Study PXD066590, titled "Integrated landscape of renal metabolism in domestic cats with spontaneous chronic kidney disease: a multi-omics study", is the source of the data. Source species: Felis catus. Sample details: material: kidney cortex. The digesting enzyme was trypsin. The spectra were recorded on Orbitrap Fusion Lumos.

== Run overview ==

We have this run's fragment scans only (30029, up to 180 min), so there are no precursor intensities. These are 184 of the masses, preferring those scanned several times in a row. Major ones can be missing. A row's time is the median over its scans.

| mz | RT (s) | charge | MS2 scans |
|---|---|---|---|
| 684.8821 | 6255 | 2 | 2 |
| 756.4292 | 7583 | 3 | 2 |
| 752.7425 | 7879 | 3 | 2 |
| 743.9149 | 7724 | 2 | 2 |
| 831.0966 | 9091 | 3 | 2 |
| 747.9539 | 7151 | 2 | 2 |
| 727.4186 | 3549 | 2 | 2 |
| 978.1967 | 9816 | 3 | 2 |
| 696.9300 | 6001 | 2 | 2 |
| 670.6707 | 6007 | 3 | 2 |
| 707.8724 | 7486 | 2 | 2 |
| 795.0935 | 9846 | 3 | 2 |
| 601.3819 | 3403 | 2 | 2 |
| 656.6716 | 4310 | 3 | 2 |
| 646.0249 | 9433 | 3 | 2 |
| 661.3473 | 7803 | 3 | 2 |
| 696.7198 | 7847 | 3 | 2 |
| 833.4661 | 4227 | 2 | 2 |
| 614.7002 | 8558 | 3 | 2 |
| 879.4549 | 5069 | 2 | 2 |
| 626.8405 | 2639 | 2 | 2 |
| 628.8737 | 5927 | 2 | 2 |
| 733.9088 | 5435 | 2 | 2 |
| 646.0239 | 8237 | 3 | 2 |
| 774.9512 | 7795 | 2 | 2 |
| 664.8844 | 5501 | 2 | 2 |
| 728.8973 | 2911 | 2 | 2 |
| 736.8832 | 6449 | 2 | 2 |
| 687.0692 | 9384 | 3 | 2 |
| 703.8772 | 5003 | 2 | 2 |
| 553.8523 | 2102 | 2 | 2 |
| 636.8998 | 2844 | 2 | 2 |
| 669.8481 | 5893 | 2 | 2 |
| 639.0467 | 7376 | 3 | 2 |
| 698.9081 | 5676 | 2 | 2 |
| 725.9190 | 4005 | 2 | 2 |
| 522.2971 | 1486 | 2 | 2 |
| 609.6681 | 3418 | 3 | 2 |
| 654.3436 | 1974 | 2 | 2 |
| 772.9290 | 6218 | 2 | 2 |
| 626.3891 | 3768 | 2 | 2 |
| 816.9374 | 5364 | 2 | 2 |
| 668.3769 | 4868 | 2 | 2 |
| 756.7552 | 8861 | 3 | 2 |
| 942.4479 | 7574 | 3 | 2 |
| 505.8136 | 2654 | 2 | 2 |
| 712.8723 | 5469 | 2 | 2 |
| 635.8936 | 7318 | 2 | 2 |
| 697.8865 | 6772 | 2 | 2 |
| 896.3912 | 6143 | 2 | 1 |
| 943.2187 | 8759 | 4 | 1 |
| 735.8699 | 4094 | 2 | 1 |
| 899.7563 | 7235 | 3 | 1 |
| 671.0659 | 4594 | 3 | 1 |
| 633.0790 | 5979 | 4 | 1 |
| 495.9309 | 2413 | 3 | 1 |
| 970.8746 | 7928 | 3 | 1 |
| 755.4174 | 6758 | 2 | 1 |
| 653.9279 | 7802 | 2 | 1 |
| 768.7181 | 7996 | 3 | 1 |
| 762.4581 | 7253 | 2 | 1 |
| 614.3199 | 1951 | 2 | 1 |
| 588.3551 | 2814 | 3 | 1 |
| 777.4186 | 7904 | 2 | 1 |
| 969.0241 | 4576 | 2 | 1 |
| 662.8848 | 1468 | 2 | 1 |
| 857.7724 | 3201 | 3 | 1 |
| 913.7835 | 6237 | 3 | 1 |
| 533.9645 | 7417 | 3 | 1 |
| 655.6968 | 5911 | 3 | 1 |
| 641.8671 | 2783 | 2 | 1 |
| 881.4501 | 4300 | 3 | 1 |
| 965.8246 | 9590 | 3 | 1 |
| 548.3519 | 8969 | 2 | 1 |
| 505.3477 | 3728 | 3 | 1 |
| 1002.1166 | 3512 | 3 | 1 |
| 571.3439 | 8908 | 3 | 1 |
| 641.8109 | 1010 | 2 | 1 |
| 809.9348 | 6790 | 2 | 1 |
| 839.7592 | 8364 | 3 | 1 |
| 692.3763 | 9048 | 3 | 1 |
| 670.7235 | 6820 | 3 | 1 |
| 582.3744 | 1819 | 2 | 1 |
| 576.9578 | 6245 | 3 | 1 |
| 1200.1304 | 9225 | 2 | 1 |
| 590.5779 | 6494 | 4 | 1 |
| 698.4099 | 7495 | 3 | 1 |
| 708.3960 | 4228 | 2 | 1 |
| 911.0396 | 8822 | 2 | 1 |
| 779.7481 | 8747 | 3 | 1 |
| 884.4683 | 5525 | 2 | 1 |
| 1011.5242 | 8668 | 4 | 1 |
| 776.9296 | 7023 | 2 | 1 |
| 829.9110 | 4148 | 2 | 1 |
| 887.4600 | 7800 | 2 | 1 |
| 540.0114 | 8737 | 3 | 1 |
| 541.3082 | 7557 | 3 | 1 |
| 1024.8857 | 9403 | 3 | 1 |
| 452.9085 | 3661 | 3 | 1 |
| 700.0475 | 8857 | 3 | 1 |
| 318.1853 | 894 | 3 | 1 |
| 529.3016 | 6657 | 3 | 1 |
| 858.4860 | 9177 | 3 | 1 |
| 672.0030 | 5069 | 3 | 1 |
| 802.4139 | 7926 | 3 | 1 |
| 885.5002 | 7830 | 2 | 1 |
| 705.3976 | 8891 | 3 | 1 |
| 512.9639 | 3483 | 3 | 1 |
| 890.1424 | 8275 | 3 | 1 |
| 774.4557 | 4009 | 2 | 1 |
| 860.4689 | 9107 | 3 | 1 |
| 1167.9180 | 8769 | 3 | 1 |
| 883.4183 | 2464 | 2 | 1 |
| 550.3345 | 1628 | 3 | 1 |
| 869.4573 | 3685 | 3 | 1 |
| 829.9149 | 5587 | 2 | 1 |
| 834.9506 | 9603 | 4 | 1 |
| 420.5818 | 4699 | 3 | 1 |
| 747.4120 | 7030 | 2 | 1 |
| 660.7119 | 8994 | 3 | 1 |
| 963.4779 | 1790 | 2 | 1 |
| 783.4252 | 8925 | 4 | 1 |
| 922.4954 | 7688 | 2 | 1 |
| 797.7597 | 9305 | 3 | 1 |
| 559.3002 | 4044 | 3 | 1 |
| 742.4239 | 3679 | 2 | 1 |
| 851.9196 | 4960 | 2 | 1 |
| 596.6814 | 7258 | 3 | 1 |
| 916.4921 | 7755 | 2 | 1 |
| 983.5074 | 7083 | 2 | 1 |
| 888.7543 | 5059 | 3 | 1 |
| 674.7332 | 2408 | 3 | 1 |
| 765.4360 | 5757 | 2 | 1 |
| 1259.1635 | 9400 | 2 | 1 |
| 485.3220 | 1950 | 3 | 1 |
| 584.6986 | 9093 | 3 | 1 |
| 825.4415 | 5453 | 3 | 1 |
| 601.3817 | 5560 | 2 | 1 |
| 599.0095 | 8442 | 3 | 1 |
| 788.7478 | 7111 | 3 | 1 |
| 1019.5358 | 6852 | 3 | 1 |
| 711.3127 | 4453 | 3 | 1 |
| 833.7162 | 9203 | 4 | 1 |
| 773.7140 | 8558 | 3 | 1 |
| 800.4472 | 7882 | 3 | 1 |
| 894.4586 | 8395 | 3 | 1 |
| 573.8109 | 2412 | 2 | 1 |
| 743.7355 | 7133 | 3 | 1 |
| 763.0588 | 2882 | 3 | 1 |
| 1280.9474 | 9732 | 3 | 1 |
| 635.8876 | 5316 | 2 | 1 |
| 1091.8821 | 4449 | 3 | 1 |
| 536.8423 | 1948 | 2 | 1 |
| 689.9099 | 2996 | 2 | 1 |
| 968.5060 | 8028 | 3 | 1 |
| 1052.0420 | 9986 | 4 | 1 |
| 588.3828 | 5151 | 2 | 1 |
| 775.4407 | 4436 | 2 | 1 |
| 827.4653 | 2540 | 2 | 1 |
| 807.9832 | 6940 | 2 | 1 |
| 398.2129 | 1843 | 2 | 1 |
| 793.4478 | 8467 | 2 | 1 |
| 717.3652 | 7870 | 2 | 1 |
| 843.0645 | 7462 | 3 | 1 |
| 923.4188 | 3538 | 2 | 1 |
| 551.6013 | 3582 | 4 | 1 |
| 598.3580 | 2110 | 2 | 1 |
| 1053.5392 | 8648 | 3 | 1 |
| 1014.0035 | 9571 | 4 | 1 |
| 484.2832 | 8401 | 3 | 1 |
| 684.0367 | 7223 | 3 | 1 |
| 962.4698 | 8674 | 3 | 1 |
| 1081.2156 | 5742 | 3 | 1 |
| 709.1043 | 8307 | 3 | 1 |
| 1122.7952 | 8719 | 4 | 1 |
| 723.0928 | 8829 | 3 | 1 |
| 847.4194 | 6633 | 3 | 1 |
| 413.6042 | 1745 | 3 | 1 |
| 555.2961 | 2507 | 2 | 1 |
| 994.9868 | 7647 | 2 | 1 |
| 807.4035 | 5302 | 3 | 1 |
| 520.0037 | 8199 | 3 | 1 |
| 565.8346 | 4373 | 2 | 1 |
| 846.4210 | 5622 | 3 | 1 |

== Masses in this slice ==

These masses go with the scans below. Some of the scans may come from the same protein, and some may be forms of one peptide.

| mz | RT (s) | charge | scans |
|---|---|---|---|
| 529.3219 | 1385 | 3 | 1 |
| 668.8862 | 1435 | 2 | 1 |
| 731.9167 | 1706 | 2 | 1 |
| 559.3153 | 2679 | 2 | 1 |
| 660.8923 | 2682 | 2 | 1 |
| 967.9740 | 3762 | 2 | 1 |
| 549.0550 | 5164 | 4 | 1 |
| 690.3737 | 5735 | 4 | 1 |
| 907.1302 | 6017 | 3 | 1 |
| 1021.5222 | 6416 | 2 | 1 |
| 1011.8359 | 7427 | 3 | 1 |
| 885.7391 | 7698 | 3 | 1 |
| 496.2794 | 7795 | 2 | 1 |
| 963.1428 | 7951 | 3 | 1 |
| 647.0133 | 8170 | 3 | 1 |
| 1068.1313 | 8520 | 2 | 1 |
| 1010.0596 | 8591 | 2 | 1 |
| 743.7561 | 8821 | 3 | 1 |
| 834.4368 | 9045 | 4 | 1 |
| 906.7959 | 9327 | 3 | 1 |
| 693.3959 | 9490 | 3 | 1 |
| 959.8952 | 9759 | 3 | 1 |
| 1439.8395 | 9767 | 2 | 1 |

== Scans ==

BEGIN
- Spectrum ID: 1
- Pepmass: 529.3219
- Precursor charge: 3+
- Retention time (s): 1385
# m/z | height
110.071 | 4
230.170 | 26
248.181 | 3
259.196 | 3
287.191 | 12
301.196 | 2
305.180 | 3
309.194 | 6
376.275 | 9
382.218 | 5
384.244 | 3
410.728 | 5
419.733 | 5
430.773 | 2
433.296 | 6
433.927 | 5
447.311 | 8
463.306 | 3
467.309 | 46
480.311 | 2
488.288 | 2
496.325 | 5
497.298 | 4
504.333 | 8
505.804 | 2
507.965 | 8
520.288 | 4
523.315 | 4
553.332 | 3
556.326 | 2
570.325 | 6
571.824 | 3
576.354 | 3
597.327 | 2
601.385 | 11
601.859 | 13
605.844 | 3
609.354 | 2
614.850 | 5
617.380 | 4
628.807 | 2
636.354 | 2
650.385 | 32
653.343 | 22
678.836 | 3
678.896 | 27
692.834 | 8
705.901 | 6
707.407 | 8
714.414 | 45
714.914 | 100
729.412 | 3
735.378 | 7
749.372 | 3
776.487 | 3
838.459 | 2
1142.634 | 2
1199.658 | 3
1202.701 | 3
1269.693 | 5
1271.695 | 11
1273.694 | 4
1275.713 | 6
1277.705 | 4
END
First choice: (tmt)-GPPGDK(tmt)EAK(tmt) [99%]
Protein: Cystathionine beta-synthase (CBS, A0ABI7ZK01)
Matched peaks: 376.275 [y1], 447.311 [y2], 576.354 [y3], 467.309 [y4^2], 553.332 [y6^2], 1202.701 [y7], 601.859 [y7^2], 650.385 [y8^2], 433.927 [y8^3], 287.191 [b1], 384.244 [b2], 653.343 [b5], 505.804 [b6^2], 570.325 [b7^2], 605.844 [b8^2], 597.327 [b8-NH3^2], 259.196 [a1], 523.315 [precursor-H2O^3], 230.170 [tag ion]

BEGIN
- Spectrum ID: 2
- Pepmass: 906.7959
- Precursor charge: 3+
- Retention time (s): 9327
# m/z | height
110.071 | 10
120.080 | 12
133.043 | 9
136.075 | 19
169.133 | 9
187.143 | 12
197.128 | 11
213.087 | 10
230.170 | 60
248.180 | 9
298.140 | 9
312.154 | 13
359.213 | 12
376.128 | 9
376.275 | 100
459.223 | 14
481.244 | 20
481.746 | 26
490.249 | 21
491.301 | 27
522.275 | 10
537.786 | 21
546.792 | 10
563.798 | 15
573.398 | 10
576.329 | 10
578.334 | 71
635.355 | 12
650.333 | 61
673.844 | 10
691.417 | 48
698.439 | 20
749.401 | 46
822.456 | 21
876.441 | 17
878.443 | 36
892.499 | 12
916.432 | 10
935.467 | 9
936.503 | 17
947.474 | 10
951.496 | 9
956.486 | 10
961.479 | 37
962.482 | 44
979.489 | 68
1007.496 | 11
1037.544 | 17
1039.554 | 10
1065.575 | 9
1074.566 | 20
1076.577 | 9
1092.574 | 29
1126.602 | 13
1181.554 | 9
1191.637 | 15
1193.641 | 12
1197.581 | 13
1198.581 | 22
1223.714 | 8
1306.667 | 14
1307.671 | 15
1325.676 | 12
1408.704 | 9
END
First choice: (tmt)-EYQVETIVDTLC(cam)TNMLSDK(tmt) as its M+1 isotope [90%]
Protein: TATA-binding protein interacting (TIP20) domain-containing protein (CAND1, A0ABI7XIP5)
Matched peaks: 376.275 [y1], 491.301 [y2], 578.334 [y3], 691.417 [y4], 822.456 [y5], 936.503 [y6], 1037.544 [y7], 1197.581 [y8], 359.213 [b1], 522.275 [b2], 650.333 [b3], 749.401 [b4], 878.443 [b5], 979.489 [b6], 1092.574 [b7], 1191.637 [b8], 1306.667 [b9], 961.479 [b6-H2O], 1074.566 [b7-H2O], 951.496 [a6], 376.128 [int(C(cam)TN)], 133.043 [immonium C(cam)], 136.075 [immonium Y], 230.170 [tag ion], 962.482 [b6-H2O+i], 1198.581 [y8+i], 1307.671 [b9+i]

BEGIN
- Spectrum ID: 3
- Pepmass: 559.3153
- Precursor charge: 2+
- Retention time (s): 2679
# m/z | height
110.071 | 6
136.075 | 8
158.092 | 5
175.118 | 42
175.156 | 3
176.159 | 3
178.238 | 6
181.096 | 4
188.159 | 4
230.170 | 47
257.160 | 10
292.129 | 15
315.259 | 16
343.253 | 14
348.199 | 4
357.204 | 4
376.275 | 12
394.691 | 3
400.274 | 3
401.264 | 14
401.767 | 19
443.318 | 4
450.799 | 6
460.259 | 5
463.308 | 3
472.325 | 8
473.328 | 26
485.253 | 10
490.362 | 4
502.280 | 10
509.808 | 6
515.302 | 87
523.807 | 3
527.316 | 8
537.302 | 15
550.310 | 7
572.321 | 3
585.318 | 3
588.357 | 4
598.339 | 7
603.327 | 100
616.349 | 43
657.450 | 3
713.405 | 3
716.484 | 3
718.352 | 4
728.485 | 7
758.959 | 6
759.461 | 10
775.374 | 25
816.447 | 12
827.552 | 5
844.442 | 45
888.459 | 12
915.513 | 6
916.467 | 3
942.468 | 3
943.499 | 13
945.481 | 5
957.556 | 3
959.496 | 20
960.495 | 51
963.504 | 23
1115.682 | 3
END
First choice: (tmt)-IGDTPMVR [99%]
Protein: Cystathionine beta-synthase (CBS, A0ABI7ZK01)
Matched peaks: 175.118 [y1], 502.280 [y4], 603.327 [y5], 718.352 [y6], 775.374 [y7], 343.253 [b1], 400.274 [b2], 515.302 [b3], 616.349 [b4], 713.405 [b5], 844.442 [b6], 158.092 [y1-NH3], 257.160 [y2-NH3], 485.253 [y4-NH3], 585.318 [y5-H2O], 598.339 [b4-H2O], 315.259 [a1], 588.357 [a4], 816.447 [a6], 550.310 [precursor-H2O^2], 230.170 [tag ion]

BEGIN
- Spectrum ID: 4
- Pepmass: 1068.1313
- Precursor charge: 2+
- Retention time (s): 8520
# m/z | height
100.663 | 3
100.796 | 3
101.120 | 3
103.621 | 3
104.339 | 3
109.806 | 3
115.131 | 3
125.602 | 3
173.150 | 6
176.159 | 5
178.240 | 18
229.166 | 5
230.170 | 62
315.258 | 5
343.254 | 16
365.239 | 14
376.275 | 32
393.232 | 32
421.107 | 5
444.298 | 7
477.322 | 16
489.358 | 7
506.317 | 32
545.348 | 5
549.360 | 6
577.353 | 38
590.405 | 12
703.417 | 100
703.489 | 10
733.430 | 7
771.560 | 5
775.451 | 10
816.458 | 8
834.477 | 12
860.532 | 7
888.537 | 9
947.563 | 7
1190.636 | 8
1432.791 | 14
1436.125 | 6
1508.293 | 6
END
First choice: (tmt)-LTTSTTIENIEITIK(tmt) [99%]
Protein: Class II aldolase/adducin N-terminal domain-containing protein (ADD3, A0ABI7W459)
Matched peaks: 376.275 [y1], 489.358 [y2], 590.405 [y3], 703.489 [y4], 343.254 [b1], 444.298 [b2], 545.348 [b3], 733.430 [b5], 834.477 [b6], 947.563 [b7], 1190.636 [b9], 1432.791 [b11], 816.458 [b6-H2O], 315.258 [a1], 230.170 [tag ion]

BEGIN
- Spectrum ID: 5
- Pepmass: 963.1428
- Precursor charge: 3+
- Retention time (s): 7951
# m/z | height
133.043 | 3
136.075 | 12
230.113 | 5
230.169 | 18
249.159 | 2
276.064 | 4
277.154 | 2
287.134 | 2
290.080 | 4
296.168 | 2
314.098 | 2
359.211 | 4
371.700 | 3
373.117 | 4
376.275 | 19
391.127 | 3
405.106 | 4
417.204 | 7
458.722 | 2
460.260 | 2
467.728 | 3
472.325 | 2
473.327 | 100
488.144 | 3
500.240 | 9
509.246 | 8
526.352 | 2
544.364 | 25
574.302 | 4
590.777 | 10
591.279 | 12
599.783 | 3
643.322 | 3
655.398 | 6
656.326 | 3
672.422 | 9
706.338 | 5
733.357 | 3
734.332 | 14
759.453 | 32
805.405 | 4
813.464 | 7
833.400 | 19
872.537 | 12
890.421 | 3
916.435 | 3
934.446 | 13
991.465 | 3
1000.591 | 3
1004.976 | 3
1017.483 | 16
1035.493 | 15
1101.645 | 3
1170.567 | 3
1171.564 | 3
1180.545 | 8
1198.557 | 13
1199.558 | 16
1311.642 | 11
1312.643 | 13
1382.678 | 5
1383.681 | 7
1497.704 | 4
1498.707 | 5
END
First choice: (tmt)-ETNC(cam)VTTYLADC(cam)ETQLSQAPK(tmt) [99%]
Protein: fatty acid amide hydrolase (FAAH, A0ABI8A8D0)
Matched peaks: 376.275 [y1], 473.327 [y2], 544.364 [y3], 672.422 [y4], 759.453 [y5], 872.537 [y6], 1000.591 [y7], 1101.645 [y8], 359.211 [b1], 460.260 [b2], 574.302 [b3], 734.332 [b4], 833.400 [b5], 934.446 [b6], 1035.493 [b7], 1198.557 [b8], 1311.642 [b9], 1382.678 [b10], 1497.704 [b11], 526.352 [y3-H2O], 655.398 [y4-NH3], 916.435 [b6-H2O], 1017.483 [b7-H2O], 1180.545 [b8-H2O], 706.338 [a4], 805.405 [a5], 1170.567 [a8], 230.113 [int(TQ)], 249.159 [int(YL-CO)], 276.064 [int(DC(cam))], 277.154 [int(YL)], 287.134 [int(SQA)], 290.080 [int(C(cam)E)], 373.117 [int(C(cam)ET-H2O)], 391.127 [int(C(cam)ET)], 405.106 [int(DC(cam)E)], 133.043 [immonium C(cam)], 136.075 [immonium Y], 230.169 [tag ion], 1171.564 [a8+i], 1199.558 [b8+i], 1312.643 [b9+i], 1383.681 [b10+i], 1498.707 [b11+i]

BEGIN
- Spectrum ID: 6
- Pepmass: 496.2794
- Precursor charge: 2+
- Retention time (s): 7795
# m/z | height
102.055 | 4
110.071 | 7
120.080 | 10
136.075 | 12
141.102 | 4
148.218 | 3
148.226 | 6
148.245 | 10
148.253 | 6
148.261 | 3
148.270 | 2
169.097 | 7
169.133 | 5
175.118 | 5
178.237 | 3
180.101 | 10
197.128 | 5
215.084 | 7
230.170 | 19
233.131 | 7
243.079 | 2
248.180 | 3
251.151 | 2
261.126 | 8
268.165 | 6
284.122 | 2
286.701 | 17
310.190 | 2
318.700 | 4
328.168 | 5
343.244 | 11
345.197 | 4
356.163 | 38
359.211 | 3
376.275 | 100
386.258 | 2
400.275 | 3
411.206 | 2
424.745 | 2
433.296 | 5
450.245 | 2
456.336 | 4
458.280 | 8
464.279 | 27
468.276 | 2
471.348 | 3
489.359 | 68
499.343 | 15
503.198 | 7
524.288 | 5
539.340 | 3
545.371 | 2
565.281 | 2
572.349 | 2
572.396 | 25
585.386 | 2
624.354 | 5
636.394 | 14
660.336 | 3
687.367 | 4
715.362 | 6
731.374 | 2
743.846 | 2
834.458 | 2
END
First choice: no confident match

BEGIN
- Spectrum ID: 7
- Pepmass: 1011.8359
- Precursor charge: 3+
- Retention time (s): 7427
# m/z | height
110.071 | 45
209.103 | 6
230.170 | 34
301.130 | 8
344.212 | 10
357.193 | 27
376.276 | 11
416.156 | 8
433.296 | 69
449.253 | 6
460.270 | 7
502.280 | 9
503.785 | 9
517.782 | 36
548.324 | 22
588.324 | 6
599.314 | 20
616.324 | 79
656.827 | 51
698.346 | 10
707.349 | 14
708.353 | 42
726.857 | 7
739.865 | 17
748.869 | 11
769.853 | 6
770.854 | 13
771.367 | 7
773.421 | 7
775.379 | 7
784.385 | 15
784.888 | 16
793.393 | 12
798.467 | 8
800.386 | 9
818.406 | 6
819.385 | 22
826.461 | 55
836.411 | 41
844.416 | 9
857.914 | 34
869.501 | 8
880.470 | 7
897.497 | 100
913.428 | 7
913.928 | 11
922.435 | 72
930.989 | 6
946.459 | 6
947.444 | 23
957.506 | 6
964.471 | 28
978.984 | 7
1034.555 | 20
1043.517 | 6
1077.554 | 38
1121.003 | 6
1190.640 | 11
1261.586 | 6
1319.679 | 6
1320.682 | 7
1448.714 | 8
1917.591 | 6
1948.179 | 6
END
First choice: (tmt)-NASNPLAHYDTTAEEILQQC(cam)DGK(tmt) [99%]
Protein: Cystathionine beta-synthase (CBS, A0ABI7ZK01)
Matched peaks: 376.276 [y1], 433.296 [y2], 548.324 [y3], 708.353 [y4], 836.411 [y5], 964.471 [y6], 1077.554 [y7], 1190.640 [y8], 1319.679 [y9], 1448.714 [y10], 344.212 [b1], 502.280 [b3], 616.324 [b4], 826.461 [b6], 897.497 [b7], 1034.555 [b8], 517.782 [b8^2], 599.314 [b9^2], 656.827 [b10^2], 707.349 [b11^2], 793.393 [b13^2], 857.914 [b14^2], 922.435 [b15^2], 978.984 [b16^2], 818.406 [y5-H2O], 819.385 [y5-NH3], 946.459 [y6-H2O], 947.444 [y6-NH3], 880.470 [b7-NH3], 698.346 [b11-H2O^2], 748.869 [b12-H2O^2], 784.385 [b13-H2O^2], 913.428 [b15-H2O^2], 913.928 [b15-NH3^2], 798.467 [a6], 869.501 [a7], 209.103 [int(AH)], 301.130 [int(HY)], 416.156 [int(HYD)], 110.071 [immonium H], 230.170 [tag ion], 784.888 [b13-H2O^2+i], 1320.682 [y9+i]

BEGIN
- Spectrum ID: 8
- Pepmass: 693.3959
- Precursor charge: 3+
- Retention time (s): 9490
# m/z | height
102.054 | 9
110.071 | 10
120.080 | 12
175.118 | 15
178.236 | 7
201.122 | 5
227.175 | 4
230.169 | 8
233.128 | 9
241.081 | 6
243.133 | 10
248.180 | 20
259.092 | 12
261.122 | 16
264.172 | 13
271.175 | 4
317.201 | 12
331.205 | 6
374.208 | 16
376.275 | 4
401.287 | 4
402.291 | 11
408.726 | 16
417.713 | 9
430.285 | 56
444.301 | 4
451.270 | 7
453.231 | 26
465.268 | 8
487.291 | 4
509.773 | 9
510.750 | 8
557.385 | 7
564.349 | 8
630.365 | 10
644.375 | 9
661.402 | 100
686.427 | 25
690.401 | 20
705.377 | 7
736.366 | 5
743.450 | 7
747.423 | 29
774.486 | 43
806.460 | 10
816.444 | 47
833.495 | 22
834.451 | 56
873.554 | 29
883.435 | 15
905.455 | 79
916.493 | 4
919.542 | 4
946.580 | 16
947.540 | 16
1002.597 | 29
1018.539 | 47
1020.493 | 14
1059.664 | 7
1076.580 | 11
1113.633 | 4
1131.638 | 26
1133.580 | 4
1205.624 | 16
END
First choice: (tmt)-SIPYGSLEEVIPYLIR [99%]
Protein: Proline dehydrogenase (PRODH2, A0ABI7WY15)
Matched peaks: 175.118 [y1], 401.287 [y3], 564.349 [y4], 661.402 [y5], 331.205 [y5^2], 774.486 [y6], 873.554 [y7], 1002.597 [y8], 1131.638 [y9], 317.201 [b1], 430.285 [b2], 690.401 [b4], 747.423 [b5], 834.451 [b6], 947.540 [b7], 1076.580 [b8], 1205.624 [b9], 271.175 [y2-NH3], 644.375 [y5-NH3], 1113.633 [y9-H2O], 816.444 [b6-H2O], 402.291 [a2], 806.460 [a6], 919.542 [a7], 201.122 [int(SL)], 227.175 [int(LI)], 233.128 [int(PY-CO)], 241.081 [int(EE-H2O)], 243.133 [int(LE)], 259.092 [int(EE)], 261.122 [int(PY)], 374.208 [int(IPY)], 487.291 [int(IPYL)], 102.054 [immonium E], 230.169 [tag ion]

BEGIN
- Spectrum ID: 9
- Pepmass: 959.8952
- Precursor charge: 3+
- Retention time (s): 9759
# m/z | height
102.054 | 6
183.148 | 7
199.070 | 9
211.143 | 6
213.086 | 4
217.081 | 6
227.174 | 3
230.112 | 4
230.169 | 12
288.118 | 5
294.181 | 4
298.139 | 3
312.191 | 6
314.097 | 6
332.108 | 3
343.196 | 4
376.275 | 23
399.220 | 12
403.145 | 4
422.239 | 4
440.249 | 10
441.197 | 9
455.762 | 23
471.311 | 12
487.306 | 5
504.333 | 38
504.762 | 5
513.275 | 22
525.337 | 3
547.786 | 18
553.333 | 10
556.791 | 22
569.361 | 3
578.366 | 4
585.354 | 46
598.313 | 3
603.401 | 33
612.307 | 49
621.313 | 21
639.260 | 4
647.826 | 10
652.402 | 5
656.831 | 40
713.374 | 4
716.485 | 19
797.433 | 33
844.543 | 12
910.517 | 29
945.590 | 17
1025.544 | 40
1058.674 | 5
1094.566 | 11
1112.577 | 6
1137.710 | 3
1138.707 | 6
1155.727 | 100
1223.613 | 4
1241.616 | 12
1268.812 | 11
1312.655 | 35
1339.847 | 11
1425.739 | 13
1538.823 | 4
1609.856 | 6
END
First choice: (tmt)-LQNPDLDSEALLALPLTQLVQK(tmt) [99%]
Protein: fatty acid amide hydrolase (FAAH, A0ABI8A8D0)
Matched peaks: 376.275 [y1], 504.333 [y2], 603.401 [y3], 716.485 [y4], 844.543 [y5], 945.590 [y6], 1058.674 [y7], 1155.727 [y8], 578.366 [y8^2], 1268.812 [y9], 1339.847 [y10], 471.311 [b2], 585.354 [b3], 797.433 [b5], 910.517 [b6], 1025.544 [b7], 1112.577 [b8], 1241.616 [b9], 1312.655 [b10], 1425.739 [b11], 1538.823 [b12], 1609.856 [b13], 487.306 [y2-NH3], 1137.710 [y8-H2O], 1138.707 [y8-NH3], 569.361 [y8-H2O^2], 1094.566 [b8-H2O], 1223.613 [b9-H2O], 183.148 [int(LP-CO)], 199.070 [int(SE-H2O)], 211.143 [int(LP)], 213.086 [int(PD)], 217.081 [int(SE)], 227.174 [int(LL)], 230.112 [int(TQ)], 288.118 [int(SEA)], 294.181 [int(PLT-H2O)], 312.191 [int(PLT)], 314.097 [int(DSE-H2O)], 332.108 [int(DSE)], 343.196 [int(LTQ)], 403.145 [int(DSEA)], 440.249 [int(PLTQ)], 441.197 [int(PDLD)], 553.333 [int(PLTQL)], 652.402 [int(PLTQLV)], 102.054 [immonium E], 230.169 [tag ion]

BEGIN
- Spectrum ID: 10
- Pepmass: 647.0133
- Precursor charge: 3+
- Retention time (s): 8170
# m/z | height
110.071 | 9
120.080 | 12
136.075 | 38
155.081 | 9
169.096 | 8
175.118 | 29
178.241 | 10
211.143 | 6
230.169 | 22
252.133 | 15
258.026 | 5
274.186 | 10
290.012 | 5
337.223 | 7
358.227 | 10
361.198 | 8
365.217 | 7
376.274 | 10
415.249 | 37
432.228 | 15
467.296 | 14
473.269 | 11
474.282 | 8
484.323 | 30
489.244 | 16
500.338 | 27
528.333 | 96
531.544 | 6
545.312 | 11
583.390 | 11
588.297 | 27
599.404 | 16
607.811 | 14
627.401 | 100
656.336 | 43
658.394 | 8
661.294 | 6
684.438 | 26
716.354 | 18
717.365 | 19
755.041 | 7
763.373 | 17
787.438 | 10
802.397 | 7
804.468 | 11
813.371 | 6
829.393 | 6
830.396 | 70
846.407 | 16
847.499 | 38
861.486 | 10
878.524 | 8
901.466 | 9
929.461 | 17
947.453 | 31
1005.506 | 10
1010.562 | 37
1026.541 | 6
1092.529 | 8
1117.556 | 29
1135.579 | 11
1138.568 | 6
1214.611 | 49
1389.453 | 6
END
First choice: (tmt)-GWDQNVYYTVPLVR [99%]
Protein: NIPSNAP domain-containing protein (NIPSNAP1, A0ABI7ZCK1)
Matched peaks: 175.118 [y1], 274.186 [y2], 484.323 [y4], 583.390 [y5], 684.438 [y6], 847.499 [y7], 1010.562 [y8], 473.269 [b2], 588.297 [b3], 716.354 [b4], 830.396 [b5], 929.461 [b6], 1092.529 [b7], 467.296 [y4-NH3], 415.249 [y7-H2O^2], 813.371 [b5-NH3], 802.397 [a5], 901.466 [a6], 136.075 [immonium Y], 230.169 [tag ion]

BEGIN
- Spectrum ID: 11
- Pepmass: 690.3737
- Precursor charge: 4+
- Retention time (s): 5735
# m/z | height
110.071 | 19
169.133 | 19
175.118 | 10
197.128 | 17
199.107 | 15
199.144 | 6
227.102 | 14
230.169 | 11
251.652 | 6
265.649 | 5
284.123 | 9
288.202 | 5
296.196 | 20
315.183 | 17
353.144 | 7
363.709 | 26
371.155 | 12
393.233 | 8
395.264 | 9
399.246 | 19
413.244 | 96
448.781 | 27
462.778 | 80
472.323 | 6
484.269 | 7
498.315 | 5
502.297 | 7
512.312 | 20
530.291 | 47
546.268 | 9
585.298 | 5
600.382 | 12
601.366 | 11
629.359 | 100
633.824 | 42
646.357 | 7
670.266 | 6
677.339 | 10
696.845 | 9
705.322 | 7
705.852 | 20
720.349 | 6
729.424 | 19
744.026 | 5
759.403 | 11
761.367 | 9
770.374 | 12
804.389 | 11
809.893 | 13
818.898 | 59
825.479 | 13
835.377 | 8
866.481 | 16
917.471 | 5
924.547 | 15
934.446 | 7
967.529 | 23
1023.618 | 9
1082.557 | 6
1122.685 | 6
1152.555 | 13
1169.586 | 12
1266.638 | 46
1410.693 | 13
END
First choice: (tmt)-YHVPVVVVPEGSPSDTHEQAILR [99%]
Protein: Dolichyl-diphosphooligosaccharide--protein glycosyltransferase subunit 2 (RPN2, A0ABI8AH34)
Matched peaks: 175.118 [y1], 288.202 [y2], 472.323 [y4], 600.382 [y5], 729.424 [y6], 866.481 [y7], 967.529 [y8], 484.269 [y8^2], 1082.557 [y9], 1169.586 [y10], 585.298 [y10^2], 1266.638 [y11], 633.824 [y11^2], 677.339 [y12^2], 1410.693 [y13], 705.852 [y13^2], 770.374 [y14^2], 818.898 [y15^2], 546.268 [y15^3], 393.233 [b1], 530.291 [b2], 265.649 [b2^2], 629.359 [b3], 315.183 [b3^2], 363.709 [b4^2], 825.479 [b5], 413.244 [b5^2], 924.547 [b6], 462.778 [b6^2], 1023.618 [b7], 512.312 [b7^2], 1122.685 [b8], 1152.555 [y10-NH3], 696.845 [y13-H2O^2], 761.367 [y14-H2O^2], 809.893 [y15-H2O^2], 502.297 [a2], 601.366 [a3], 169.133 [int(VP-CO)], 197.128 [int(VP)], 199.107 [int(PE-CO)], 199.144 [int(VV)], 227.102 [int(PE)], 284.123 [int(PEG)], 296.196 [int(VPV)], 371.155 [int(PEGS)], 395.264 [int(VPVV)], 110.071 [immonium H], 230.169 [tag ion]

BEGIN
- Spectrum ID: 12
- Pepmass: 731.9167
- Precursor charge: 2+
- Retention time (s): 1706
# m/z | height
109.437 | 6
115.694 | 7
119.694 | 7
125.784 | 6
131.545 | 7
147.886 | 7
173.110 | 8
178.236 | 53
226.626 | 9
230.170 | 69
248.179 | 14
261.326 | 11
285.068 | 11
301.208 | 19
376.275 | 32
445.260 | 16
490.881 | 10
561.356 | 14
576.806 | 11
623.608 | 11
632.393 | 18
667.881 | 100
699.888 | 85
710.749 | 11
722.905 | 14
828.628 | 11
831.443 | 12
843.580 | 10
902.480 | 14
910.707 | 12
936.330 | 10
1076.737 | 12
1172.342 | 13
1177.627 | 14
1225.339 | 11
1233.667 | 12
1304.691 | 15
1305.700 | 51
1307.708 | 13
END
First choice: (tmt)-AGSLGSEAGQK(tmt) [99%]
Protein: Na(+)/H(+) exchange regulatory cofactor NHE-RF (NHERF2, A0ABI7W9A5)
Matched peaks: 376.275 [y1], 561.356 [y3], 632.393 [y4], 301.208 [b1], 445.260 [b3], 831.443 [b7], 902.480 [b8], 230.170 [tag ion]

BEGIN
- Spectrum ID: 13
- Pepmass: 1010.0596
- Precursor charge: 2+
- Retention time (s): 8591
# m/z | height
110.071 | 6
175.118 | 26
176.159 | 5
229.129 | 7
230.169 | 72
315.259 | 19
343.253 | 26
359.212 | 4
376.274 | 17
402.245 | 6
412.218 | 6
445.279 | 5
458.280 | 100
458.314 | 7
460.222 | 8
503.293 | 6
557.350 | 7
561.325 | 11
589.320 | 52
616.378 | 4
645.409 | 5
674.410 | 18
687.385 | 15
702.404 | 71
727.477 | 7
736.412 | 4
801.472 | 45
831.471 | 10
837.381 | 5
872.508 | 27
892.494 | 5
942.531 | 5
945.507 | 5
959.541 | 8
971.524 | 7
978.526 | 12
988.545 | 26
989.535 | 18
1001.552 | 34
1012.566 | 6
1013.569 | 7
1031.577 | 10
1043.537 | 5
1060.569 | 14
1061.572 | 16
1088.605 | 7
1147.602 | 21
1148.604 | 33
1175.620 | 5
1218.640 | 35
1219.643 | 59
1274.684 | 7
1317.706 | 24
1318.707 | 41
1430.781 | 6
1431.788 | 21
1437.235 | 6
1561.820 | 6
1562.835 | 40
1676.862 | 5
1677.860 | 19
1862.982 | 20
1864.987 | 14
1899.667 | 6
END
First choice: (tmt)-LDMLVASAGTGGTITGVAR [99%]
Protein: Cystathionine beta-synthase (CBS, A0ABI7ZK01)
Matched peaks: 175.118 [y1], 402.245 [y4], 503.293 [y5], 616.378 [y6], 831.471 [y9], 989.535 [y11], 1060.569 [y12], 1147.602 [y13], 1218.640 [y14], 1317.706 [y15], 1430.781 [y16], 1561.820 [y17], 1676.862 [y18], 343.253 [b1], 458.280 [b2], 589.320 [b3], 702.404 [b4], 801.472 [b5], 872.508 [b6], 959.541 [b7], 229.129 [y2-NH3], 971.524 [y11-H2O], 1043.537 [y12-NH3], 1012.566 [b8-H2O], 315.259 [a1], 561.325 [a3], 674.410 [a4], 1001.552 [precursor-NH3^2], 230.169 [tag ion], 1013.569 [b8-H2O+i], 1061.572 [y12+i]

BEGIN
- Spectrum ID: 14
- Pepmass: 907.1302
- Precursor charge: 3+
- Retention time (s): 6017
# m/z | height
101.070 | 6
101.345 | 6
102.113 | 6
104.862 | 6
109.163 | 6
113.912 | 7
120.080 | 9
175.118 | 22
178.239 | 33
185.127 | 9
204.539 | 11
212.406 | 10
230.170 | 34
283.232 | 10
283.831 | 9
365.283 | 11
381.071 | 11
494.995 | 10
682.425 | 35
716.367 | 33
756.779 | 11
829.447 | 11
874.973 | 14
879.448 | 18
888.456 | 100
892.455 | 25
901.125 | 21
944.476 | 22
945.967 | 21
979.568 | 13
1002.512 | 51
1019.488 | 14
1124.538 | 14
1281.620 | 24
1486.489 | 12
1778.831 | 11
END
First choice: (tmt)-LEEDIN(deam)SSMTNSTAASRPPVTLR [90%]
Protein: K Homology domain-containing protein (PCBP1, A0ABI7ZIM8)
Matched peaks: 175.118 [y1], 682.425 [y6], 888.456 [y17^2], 945.967 [y18^2], 1002.512 [y19^2], 1124.538 [y21^2], 716.367 [b4], 829.447 [b5], 944.476 [b6], 1019.488 [b17^2], 979.568 [y9-NH3], 879.448 [y17-H2O^2], 901.125 [precursor-H2O^3], 230.170 [tag ion]

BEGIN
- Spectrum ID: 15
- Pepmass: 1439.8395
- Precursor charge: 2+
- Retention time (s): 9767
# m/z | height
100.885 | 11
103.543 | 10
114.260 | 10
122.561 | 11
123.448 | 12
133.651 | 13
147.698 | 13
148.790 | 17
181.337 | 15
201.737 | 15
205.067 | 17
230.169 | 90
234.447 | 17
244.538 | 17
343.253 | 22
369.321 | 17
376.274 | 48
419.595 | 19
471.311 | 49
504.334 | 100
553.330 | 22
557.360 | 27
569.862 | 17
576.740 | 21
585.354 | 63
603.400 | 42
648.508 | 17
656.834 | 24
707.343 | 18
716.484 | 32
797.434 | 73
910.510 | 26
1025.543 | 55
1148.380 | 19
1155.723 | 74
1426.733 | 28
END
First choice: (tmt)-LQNPDLDSEALLALPLTQLVQK(tmt) as its M+1 isotope [99%]
Protein: fatty acid amide hydrolase (FAAH, A0ABI8A8D0)
Matched peaks: 376.274 [y1], 504.334 [y2], 603.400 [y3], 716.484 [y4], 1155.723 [y8], 343.253 [b1], 471.311 [b2], 585.354 [b3], 797.434 [b5], 910.510 [b6], 1025.543 [b7], 557.360 [a3], 553.330 [int(PLTQL)], 230.169 [tag ion]

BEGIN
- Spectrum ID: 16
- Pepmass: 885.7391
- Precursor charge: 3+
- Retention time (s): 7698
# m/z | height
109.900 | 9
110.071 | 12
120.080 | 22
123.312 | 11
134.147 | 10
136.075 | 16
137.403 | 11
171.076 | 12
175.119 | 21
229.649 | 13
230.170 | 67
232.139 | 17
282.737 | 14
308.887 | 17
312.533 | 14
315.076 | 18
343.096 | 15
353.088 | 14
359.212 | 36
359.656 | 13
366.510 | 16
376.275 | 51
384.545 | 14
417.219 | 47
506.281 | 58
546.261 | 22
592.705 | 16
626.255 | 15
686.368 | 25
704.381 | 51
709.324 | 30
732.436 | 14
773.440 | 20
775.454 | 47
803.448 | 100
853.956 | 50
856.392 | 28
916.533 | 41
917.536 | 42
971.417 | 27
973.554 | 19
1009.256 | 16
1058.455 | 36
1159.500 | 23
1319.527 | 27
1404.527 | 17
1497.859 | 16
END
First choice: no confident match

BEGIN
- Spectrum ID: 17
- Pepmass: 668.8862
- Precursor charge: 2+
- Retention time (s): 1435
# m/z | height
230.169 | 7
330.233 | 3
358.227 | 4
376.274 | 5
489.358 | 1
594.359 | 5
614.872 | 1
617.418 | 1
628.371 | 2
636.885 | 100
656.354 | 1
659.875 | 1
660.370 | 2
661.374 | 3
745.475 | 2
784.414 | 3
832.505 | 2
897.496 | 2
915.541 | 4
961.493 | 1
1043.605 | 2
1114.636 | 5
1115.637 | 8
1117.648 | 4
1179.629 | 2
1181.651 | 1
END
First choice: (tmt)-QM(ox)SGAQIK(tmt) [90%]
Protein: K Homology domain-containing protein (PCBP1, A0ABI7ZIM8)
Matched peaks: 376.274 [y1], 489.358 [y2], 617.418 [y3], 745.475 [y5], 832.505 [y6], 358.227 [b1], 961.493 [b7], 915.541 [y7-CH4SO], 656.354 [b5-CH4SO], 784.414 [b6-CH4SO], 897.496 [b7-CH4SO], 330.233 [a1], 636.885 [precursor-CH4SO^2], 659.875 [precursor-H2O^2], 660.370 [precursor-NH3^2], 230.169 [tag ion]

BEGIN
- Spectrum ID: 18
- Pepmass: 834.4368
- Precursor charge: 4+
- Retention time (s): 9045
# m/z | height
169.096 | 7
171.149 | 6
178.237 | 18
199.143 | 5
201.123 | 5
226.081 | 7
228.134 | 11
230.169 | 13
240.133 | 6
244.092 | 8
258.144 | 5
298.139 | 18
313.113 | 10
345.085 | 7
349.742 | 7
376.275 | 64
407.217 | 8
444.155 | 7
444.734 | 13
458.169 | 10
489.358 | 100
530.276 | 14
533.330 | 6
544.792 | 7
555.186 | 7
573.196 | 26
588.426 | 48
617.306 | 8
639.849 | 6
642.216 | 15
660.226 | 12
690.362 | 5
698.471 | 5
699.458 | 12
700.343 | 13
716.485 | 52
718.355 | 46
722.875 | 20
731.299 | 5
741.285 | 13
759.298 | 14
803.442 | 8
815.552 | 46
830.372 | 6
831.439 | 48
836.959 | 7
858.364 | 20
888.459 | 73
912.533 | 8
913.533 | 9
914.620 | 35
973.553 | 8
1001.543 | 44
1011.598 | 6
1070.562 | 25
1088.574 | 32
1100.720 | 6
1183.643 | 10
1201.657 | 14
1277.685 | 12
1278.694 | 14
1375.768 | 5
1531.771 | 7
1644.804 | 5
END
First choice: (tmt)-GQDSTLGLSLNESMPAEC(cam)DSVVVQVLK(tmt) [99%]
Protein: fatty acid amide hydrolase (FAAH, A0ABI8A8D0)
Matched peaks: 376.275 [y1], 489.358 [y2], 588.426 [y3], 716.485 [y4], 815.552 [y5], 914.620 [y6], 1100.720 [y8], 1375.768 [y10], 836.959 [y13^2], 530.276 [b3], 617.306 [b4], 718.355 [b5], 831.439 [b6], 888.459 [b7], 1001.543 [b8], 1088.574 [b9], 1201.657 [b10], 1531.771 [b13], 698.471 [y4-H2O], 699.458 [y4-NH3], 700.343 [b5-H2O], 1070.562 [b9-H2O], 1183.643 [b10-H2O], 1644.804 [b14-H2O], 690.362 [a5], 803.442 [a6], 973.553 [a8], 169.096 [int(PA)], 171.149 [int(VV-CO)], 199.143 [int(VV)], 201.123 [int(LS)], 228.134 [int(LN)], 240.133 [int(GLS-H2O)], 244.092 [int(QD)], 258.144 [int(GLS)], 298.139 [int(PAE)], 458.169 [int(PAEC(cam))], 573.196 [int(PAEC(cam)D)], 660.226 [int(PAEC(cam)DS)], 230.169 [tag ion]

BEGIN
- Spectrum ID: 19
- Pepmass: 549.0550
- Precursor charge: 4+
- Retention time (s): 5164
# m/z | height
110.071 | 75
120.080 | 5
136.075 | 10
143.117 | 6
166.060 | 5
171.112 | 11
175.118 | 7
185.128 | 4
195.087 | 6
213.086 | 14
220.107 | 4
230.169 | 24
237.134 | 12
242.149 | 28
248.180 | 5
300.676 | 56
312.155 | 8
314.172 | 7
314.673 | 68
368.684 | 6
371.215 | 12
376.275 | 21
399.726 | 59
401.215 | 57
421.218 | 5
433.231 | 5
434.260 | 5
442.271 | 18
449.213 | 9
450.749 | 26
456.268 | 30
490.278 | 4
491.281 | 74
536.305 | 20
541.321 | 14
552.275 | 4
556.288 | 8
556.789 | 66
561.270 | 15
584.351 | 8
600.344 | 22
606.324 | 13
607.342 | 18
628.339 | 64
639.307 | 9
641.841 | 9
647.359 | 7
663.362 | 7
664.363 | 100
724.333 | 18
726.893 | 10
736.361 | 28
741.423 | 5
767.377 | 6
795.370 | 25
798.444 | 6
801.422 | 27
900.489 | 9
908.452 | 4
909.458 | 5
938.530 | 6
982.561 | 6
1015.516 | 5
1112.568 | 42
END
First choice: (tmt)-GFGHIGIAVPDVHGAC(cam)K(tmt) [99%]
Protein: Lactoylglutathione lyase (GLO1, A0ABI7ZTD3)
Matched peaks: 376.275 [y1], 536.305 [y2], 607.342 [y3], 664.363 [y4], 801.422 [y5], 401.215 [y5^2], 900.489 [y6], 450.749 [y6^2], 1015.516 [y7], 1112.568 [y8], 556.789 [y8^2], 606.324 [y9^2], 641.841 [y10^2], 726.893 [y12^2], 434.260 [b2], 491.281 [b3], 628.339 [b4], 314.673 [b4^2], 741.423 [b5], 371.215 [b5^2], 798.444 [b6], 399.726 [b6^2], 456.268 [b7^2], 982.561 [b8], 541.321 [b9^2], 647.359 [b11^2], 600.344 [a4], 143.117 [int(IG-CO)], 171.112 [int(IG)], 185.128 [int(IA)], 195.087 [int(GH)], 213.086 [int(PD)], 237.134 [int(VH)], 242.149 [int(GIA)], 312.155 [int(VPD)], 449.213 [int(PDVH)], 110.071 [immonium H], 120.080 [immonium F], 230.169 [tag ion]

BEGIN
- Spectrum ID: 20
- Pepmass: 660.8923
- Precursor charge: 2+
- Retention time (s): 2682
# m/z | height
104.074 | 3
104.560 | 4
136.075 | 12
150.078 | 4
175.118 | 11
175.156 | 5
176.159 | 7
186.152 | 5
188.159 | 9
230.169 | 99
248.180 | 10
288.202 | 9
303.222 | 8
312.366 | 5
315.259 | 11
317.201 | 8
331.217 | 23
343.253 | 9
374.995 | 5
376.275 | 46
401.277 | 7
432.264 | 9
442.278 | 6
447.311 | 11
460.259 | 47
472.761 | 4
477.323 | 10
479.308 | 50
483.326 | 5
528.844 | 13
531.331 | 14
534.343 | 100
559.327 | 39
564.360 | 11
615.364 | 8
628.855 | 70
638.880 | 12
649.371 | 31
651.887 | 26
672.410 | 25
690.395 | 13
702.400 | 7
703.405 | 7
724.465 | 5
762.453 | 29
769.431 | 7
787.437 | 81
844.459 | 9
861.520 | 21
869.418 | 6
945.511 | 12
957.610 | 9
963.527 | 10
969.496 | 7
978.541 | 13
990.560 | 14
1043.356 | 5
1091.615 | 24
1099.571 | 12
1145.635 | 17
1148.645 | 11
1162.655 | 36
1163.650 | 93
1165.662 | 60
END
First choice: (tmt)-TEVLDGTK(tmt) [99%]
Protein: Cytochrome b-c1 complex subunit Rieske, mitochondrial (UQCRFS1, A0ABI7W692)
Matched peaks: 376.275 [y1], 477.323 [y2], 534.343 [y3], 649.371 [y4], 762.453 [y5], 861.520 [y6], 990.560 [y7], 331.217 [b1], 460.259 [b2], 559.327 [b3], 672.410 [b4], 787.437 [b5], 844.459 [b6], 945.511 [b7], 769.431 [b5-H2O], 303.222 [a1], 432.264 [a2], 531.331 [a3], 651.887 [precursor-H2O^2], 230.169 [tag ion]

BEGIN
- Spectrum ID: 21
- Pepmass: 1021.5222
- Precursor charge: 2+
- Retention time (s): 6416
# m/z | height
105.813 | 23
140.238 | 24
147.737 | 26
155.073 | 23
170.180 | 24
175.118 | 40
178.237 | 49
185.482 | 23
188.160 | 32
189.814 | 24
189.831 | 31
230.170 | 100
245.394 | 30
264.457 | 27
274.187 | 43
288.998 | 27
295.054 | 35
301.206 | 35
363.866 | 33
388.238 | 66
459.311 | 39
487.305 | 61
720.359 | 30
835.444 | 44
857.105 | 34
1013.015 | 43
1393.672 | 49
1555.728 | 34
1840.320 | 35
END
First choice: (tmt)-ASVYGQFVAGETAEEVR [90%]
Protein: Proline dehydrogenase (PRODH2, A0ABI7WY15)
Matched peaks: 175.118 [y1], 274.187 [y2], 1555.728 [y14], 301.206 [b1], 388.238 [b2], 487.305 [b3], 835.444 [b6], 459.311 [a3], 230.170 [tag ion]

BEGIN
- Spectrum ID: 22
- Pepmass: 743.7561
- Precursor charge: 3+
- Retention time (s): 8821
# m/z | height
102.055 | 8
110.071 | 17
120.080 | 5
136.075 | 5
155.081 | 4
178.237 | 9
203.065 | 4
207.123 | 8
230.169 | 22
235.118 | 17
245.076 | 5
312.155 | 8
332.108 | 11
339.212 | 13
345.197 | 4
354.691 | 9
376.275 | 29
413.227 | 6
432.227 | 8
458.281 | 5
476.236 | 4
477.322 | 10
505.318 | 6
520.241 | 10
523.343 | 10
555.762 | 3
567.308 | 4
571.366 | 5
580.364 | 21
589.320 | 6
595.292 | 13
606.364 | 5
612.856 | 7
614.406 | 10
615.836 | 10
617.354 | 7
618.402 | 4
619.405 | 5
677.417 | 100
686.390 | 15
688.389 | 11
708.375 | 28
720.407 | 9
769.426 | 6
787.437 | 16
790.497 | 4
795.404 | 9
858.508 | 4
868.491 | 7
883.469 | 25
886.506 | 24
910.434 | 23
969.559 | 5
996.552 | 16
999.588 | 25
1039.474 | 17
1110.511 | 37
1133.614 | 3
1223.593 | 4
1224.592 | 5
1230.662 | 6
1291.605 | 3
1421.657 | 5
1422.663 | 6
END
First choice: (tmt)-DLLDTVLPHLYNETK(tmt) [99%]
Protein: TATA-binding protein interacting (TIP20) domain-containing protein (CAND1, A0ABI7XIP5)
Matched peaks: 376.275 [y1], 477.322 [y2], 606.364 [y3], 720.407 [y4], 883.469 [y5], 996.552 [y6], 1133.614 [y7], 567.308 [y7^2], 1230.662 [y8], 615.836 [y8^2], 345.197 [b1], 458.281 [b2], 571.366 [b3], 686.390 [b4], 787.437 [b5], 886.506 [b6], 999.588 [b7], 617.354 [b9^2], 769.426 [b5-H2O], 868.491 [b6-H2O], 858.508 [a6], 520.241 [int(LYNE)], 102.055 [immonium E], 110.071 [immonium H], 136.075 [immonium Y], 230.169 [tag ion]
Looks chimeric with: (tmt)-SDYISDEALESLPGFK(tmt)/3 at m/z 743.73, with 432.227 [b2], 523.343 [y2], 580.364 [y3], 595.292 [b3], 677.417 [y4], 708.375 [b4], 790.497 [y5], 795.404 [b5], 910.434 [b6], 1039.474 [b7], 1110.511 [b8], 1223.593 [b9]

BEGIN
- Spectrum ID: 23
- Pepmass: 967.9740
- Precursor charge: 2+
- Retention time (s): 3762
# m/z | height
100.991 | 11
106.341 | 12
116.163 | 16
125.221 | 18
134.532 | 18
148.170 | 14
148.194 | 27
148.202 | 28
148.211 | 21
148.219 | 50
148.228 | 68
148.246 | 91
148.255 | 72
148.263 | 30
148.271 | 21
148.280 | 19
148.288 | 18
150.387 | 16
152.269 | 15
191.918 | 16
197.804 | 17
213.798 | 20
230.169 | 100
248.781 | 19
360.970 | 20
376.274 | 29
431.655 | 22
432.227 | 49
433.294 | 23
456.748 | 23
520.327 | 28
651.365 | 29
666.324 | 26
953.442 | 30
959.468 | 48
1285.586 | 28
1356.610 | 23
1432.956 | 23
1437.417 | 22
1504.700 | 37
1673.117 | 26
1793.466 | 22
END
First choice: (tmt)-SDFSSAETTEMSGK(tmt) [99%]
Protein: Dehydrogenase/reductase 1 (DHRS1, A0ABI8A5J3)
Matched peaks: 376.274 [y1], 433.294 [y2], 520.327 [y3], 651.365 [y4], 432.227 [b2], 666.324 [b4], 953.442 [b7], 959.468 [precursor-NH3^2], 230.169 [tag ion]

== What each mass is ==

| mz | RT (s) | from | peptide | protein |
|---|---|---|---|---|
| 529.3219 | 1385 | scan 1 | (tmt)-GPPGDK(tmt)EAK(tmt) | CBS |
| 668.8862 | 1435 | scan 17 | (tmt)-QM(ox)SGAQIK(tmt) | PCBP1 |
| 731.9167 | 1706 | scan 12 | (tmt)-AGSLGSEAGQK(tmt) | NHERF2 |
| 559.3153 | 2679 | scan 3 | (tmt)-IGDTPMVR | CBS |
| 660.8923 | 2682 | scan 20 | (tmt)-TEVLDGTK(tmt) | UQCRFS1 |
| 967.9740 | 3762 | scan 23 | (tmt)-SDFSSAETTEMSGK(tmt) | DHRS1 |
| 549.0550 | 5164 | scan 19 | (tmt)-GFGHIGIAVPDVHGAC(cam)K(tmt) | GLO1 |
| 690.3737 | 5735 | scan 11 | (tmt)-YHVPVVVVPEGSPSDTHEQAILR | RPN2 |
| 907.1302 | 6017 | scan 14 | (tmt)-LEEDIN(deam)SSMTNSTAASRPPVTLR | PCBP1 |
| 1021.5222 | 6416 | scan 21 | (tmt)-ASVYGQFVAGETAEEVR | PRODH2 |
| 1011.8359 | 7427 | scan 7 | (tmt)-NASNPLAHYDTTAEEILQQC(cam)DGK(tmt) | CBS |
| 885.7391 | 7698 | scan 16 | unknown | - |
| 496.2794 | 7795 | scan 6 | unknown | - |
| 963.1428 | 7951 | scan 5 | (tmt)-ETNC(cam)VTTYLADC(cam)ETQLSQAPK(tmt) | FAAH |
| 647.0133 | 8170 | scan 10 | (tmt)-GWDQNVYYTVPLVR | NIPSNAP1 |
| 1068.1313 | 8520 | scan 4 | (tmt)-LTTSTTIENIEITIK(tmt) | ADD3 |
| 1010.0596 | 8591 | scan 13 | (tmt)-LDMLVASAGTGGTITGVAR | CBS |
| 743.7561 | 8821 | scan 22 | (tmt)-DLLDTVLPHLYNETK(tmt) | CAND1 |
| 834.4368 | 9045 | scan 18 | (tmt)-GQDSTLGLSLNESMPAEC(cam)DSVVVQVLK(tmt) | FAAH |
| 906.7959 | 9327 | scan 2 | (tmt)-EYQVETIVDTLC(cam)TNMLSDK(tmt) as its M+1 isotope | CAND1 |
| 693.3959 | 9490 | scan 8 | (tmt)-SIPYGSLEEVIPYLIR | PRODH2 |
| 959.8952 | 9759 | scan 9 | (tmt)-LQNPDLDSEALLALPLTQLVQK(tmt) | FAAH |
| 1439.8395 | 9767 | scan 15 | (tmt)-LQNPDLDSEALLALPLTQLVQK(tmt) as its M+1 isotope | FAAH |

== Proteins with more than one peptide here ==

- Scans 1, 3, 7 and 13: 4 peptides of Cystathionine beta-synthase (CBS, A0ABI7ZK01). These scans cover residues 270-278, 323-330 and 464-505 of its 830 residues.
- Scans 2 and 22: 2 peptides of TATA-binding protein interacting (TIP20) domain-containing protein (CAND1, A0ABI7XIP5). These scans cover residues 81-99 and 1043-1057 of its 1230 residues.
- Scans 5, 9, 15 and 18: 3 peptides of fatty acid amide hydrolase (FAAH, A0ABI8A8D0). These scans cover residues 149-170, 195-215 and 234-260 of its 664 residues.
- Scans 8 and 21: 2 peptides of Proline dehydrogenase (PRODH2, A0ABI7WY15). These scans cover residues 79-95 and 410-425 of its 461 residues.
- Scans 14 and 17: 2 peptides of K Homology domain-containing protein (PCBP1, A0ABI7ZIM8). These scans cover residues 79-101 and 307-314 of its 356 residues.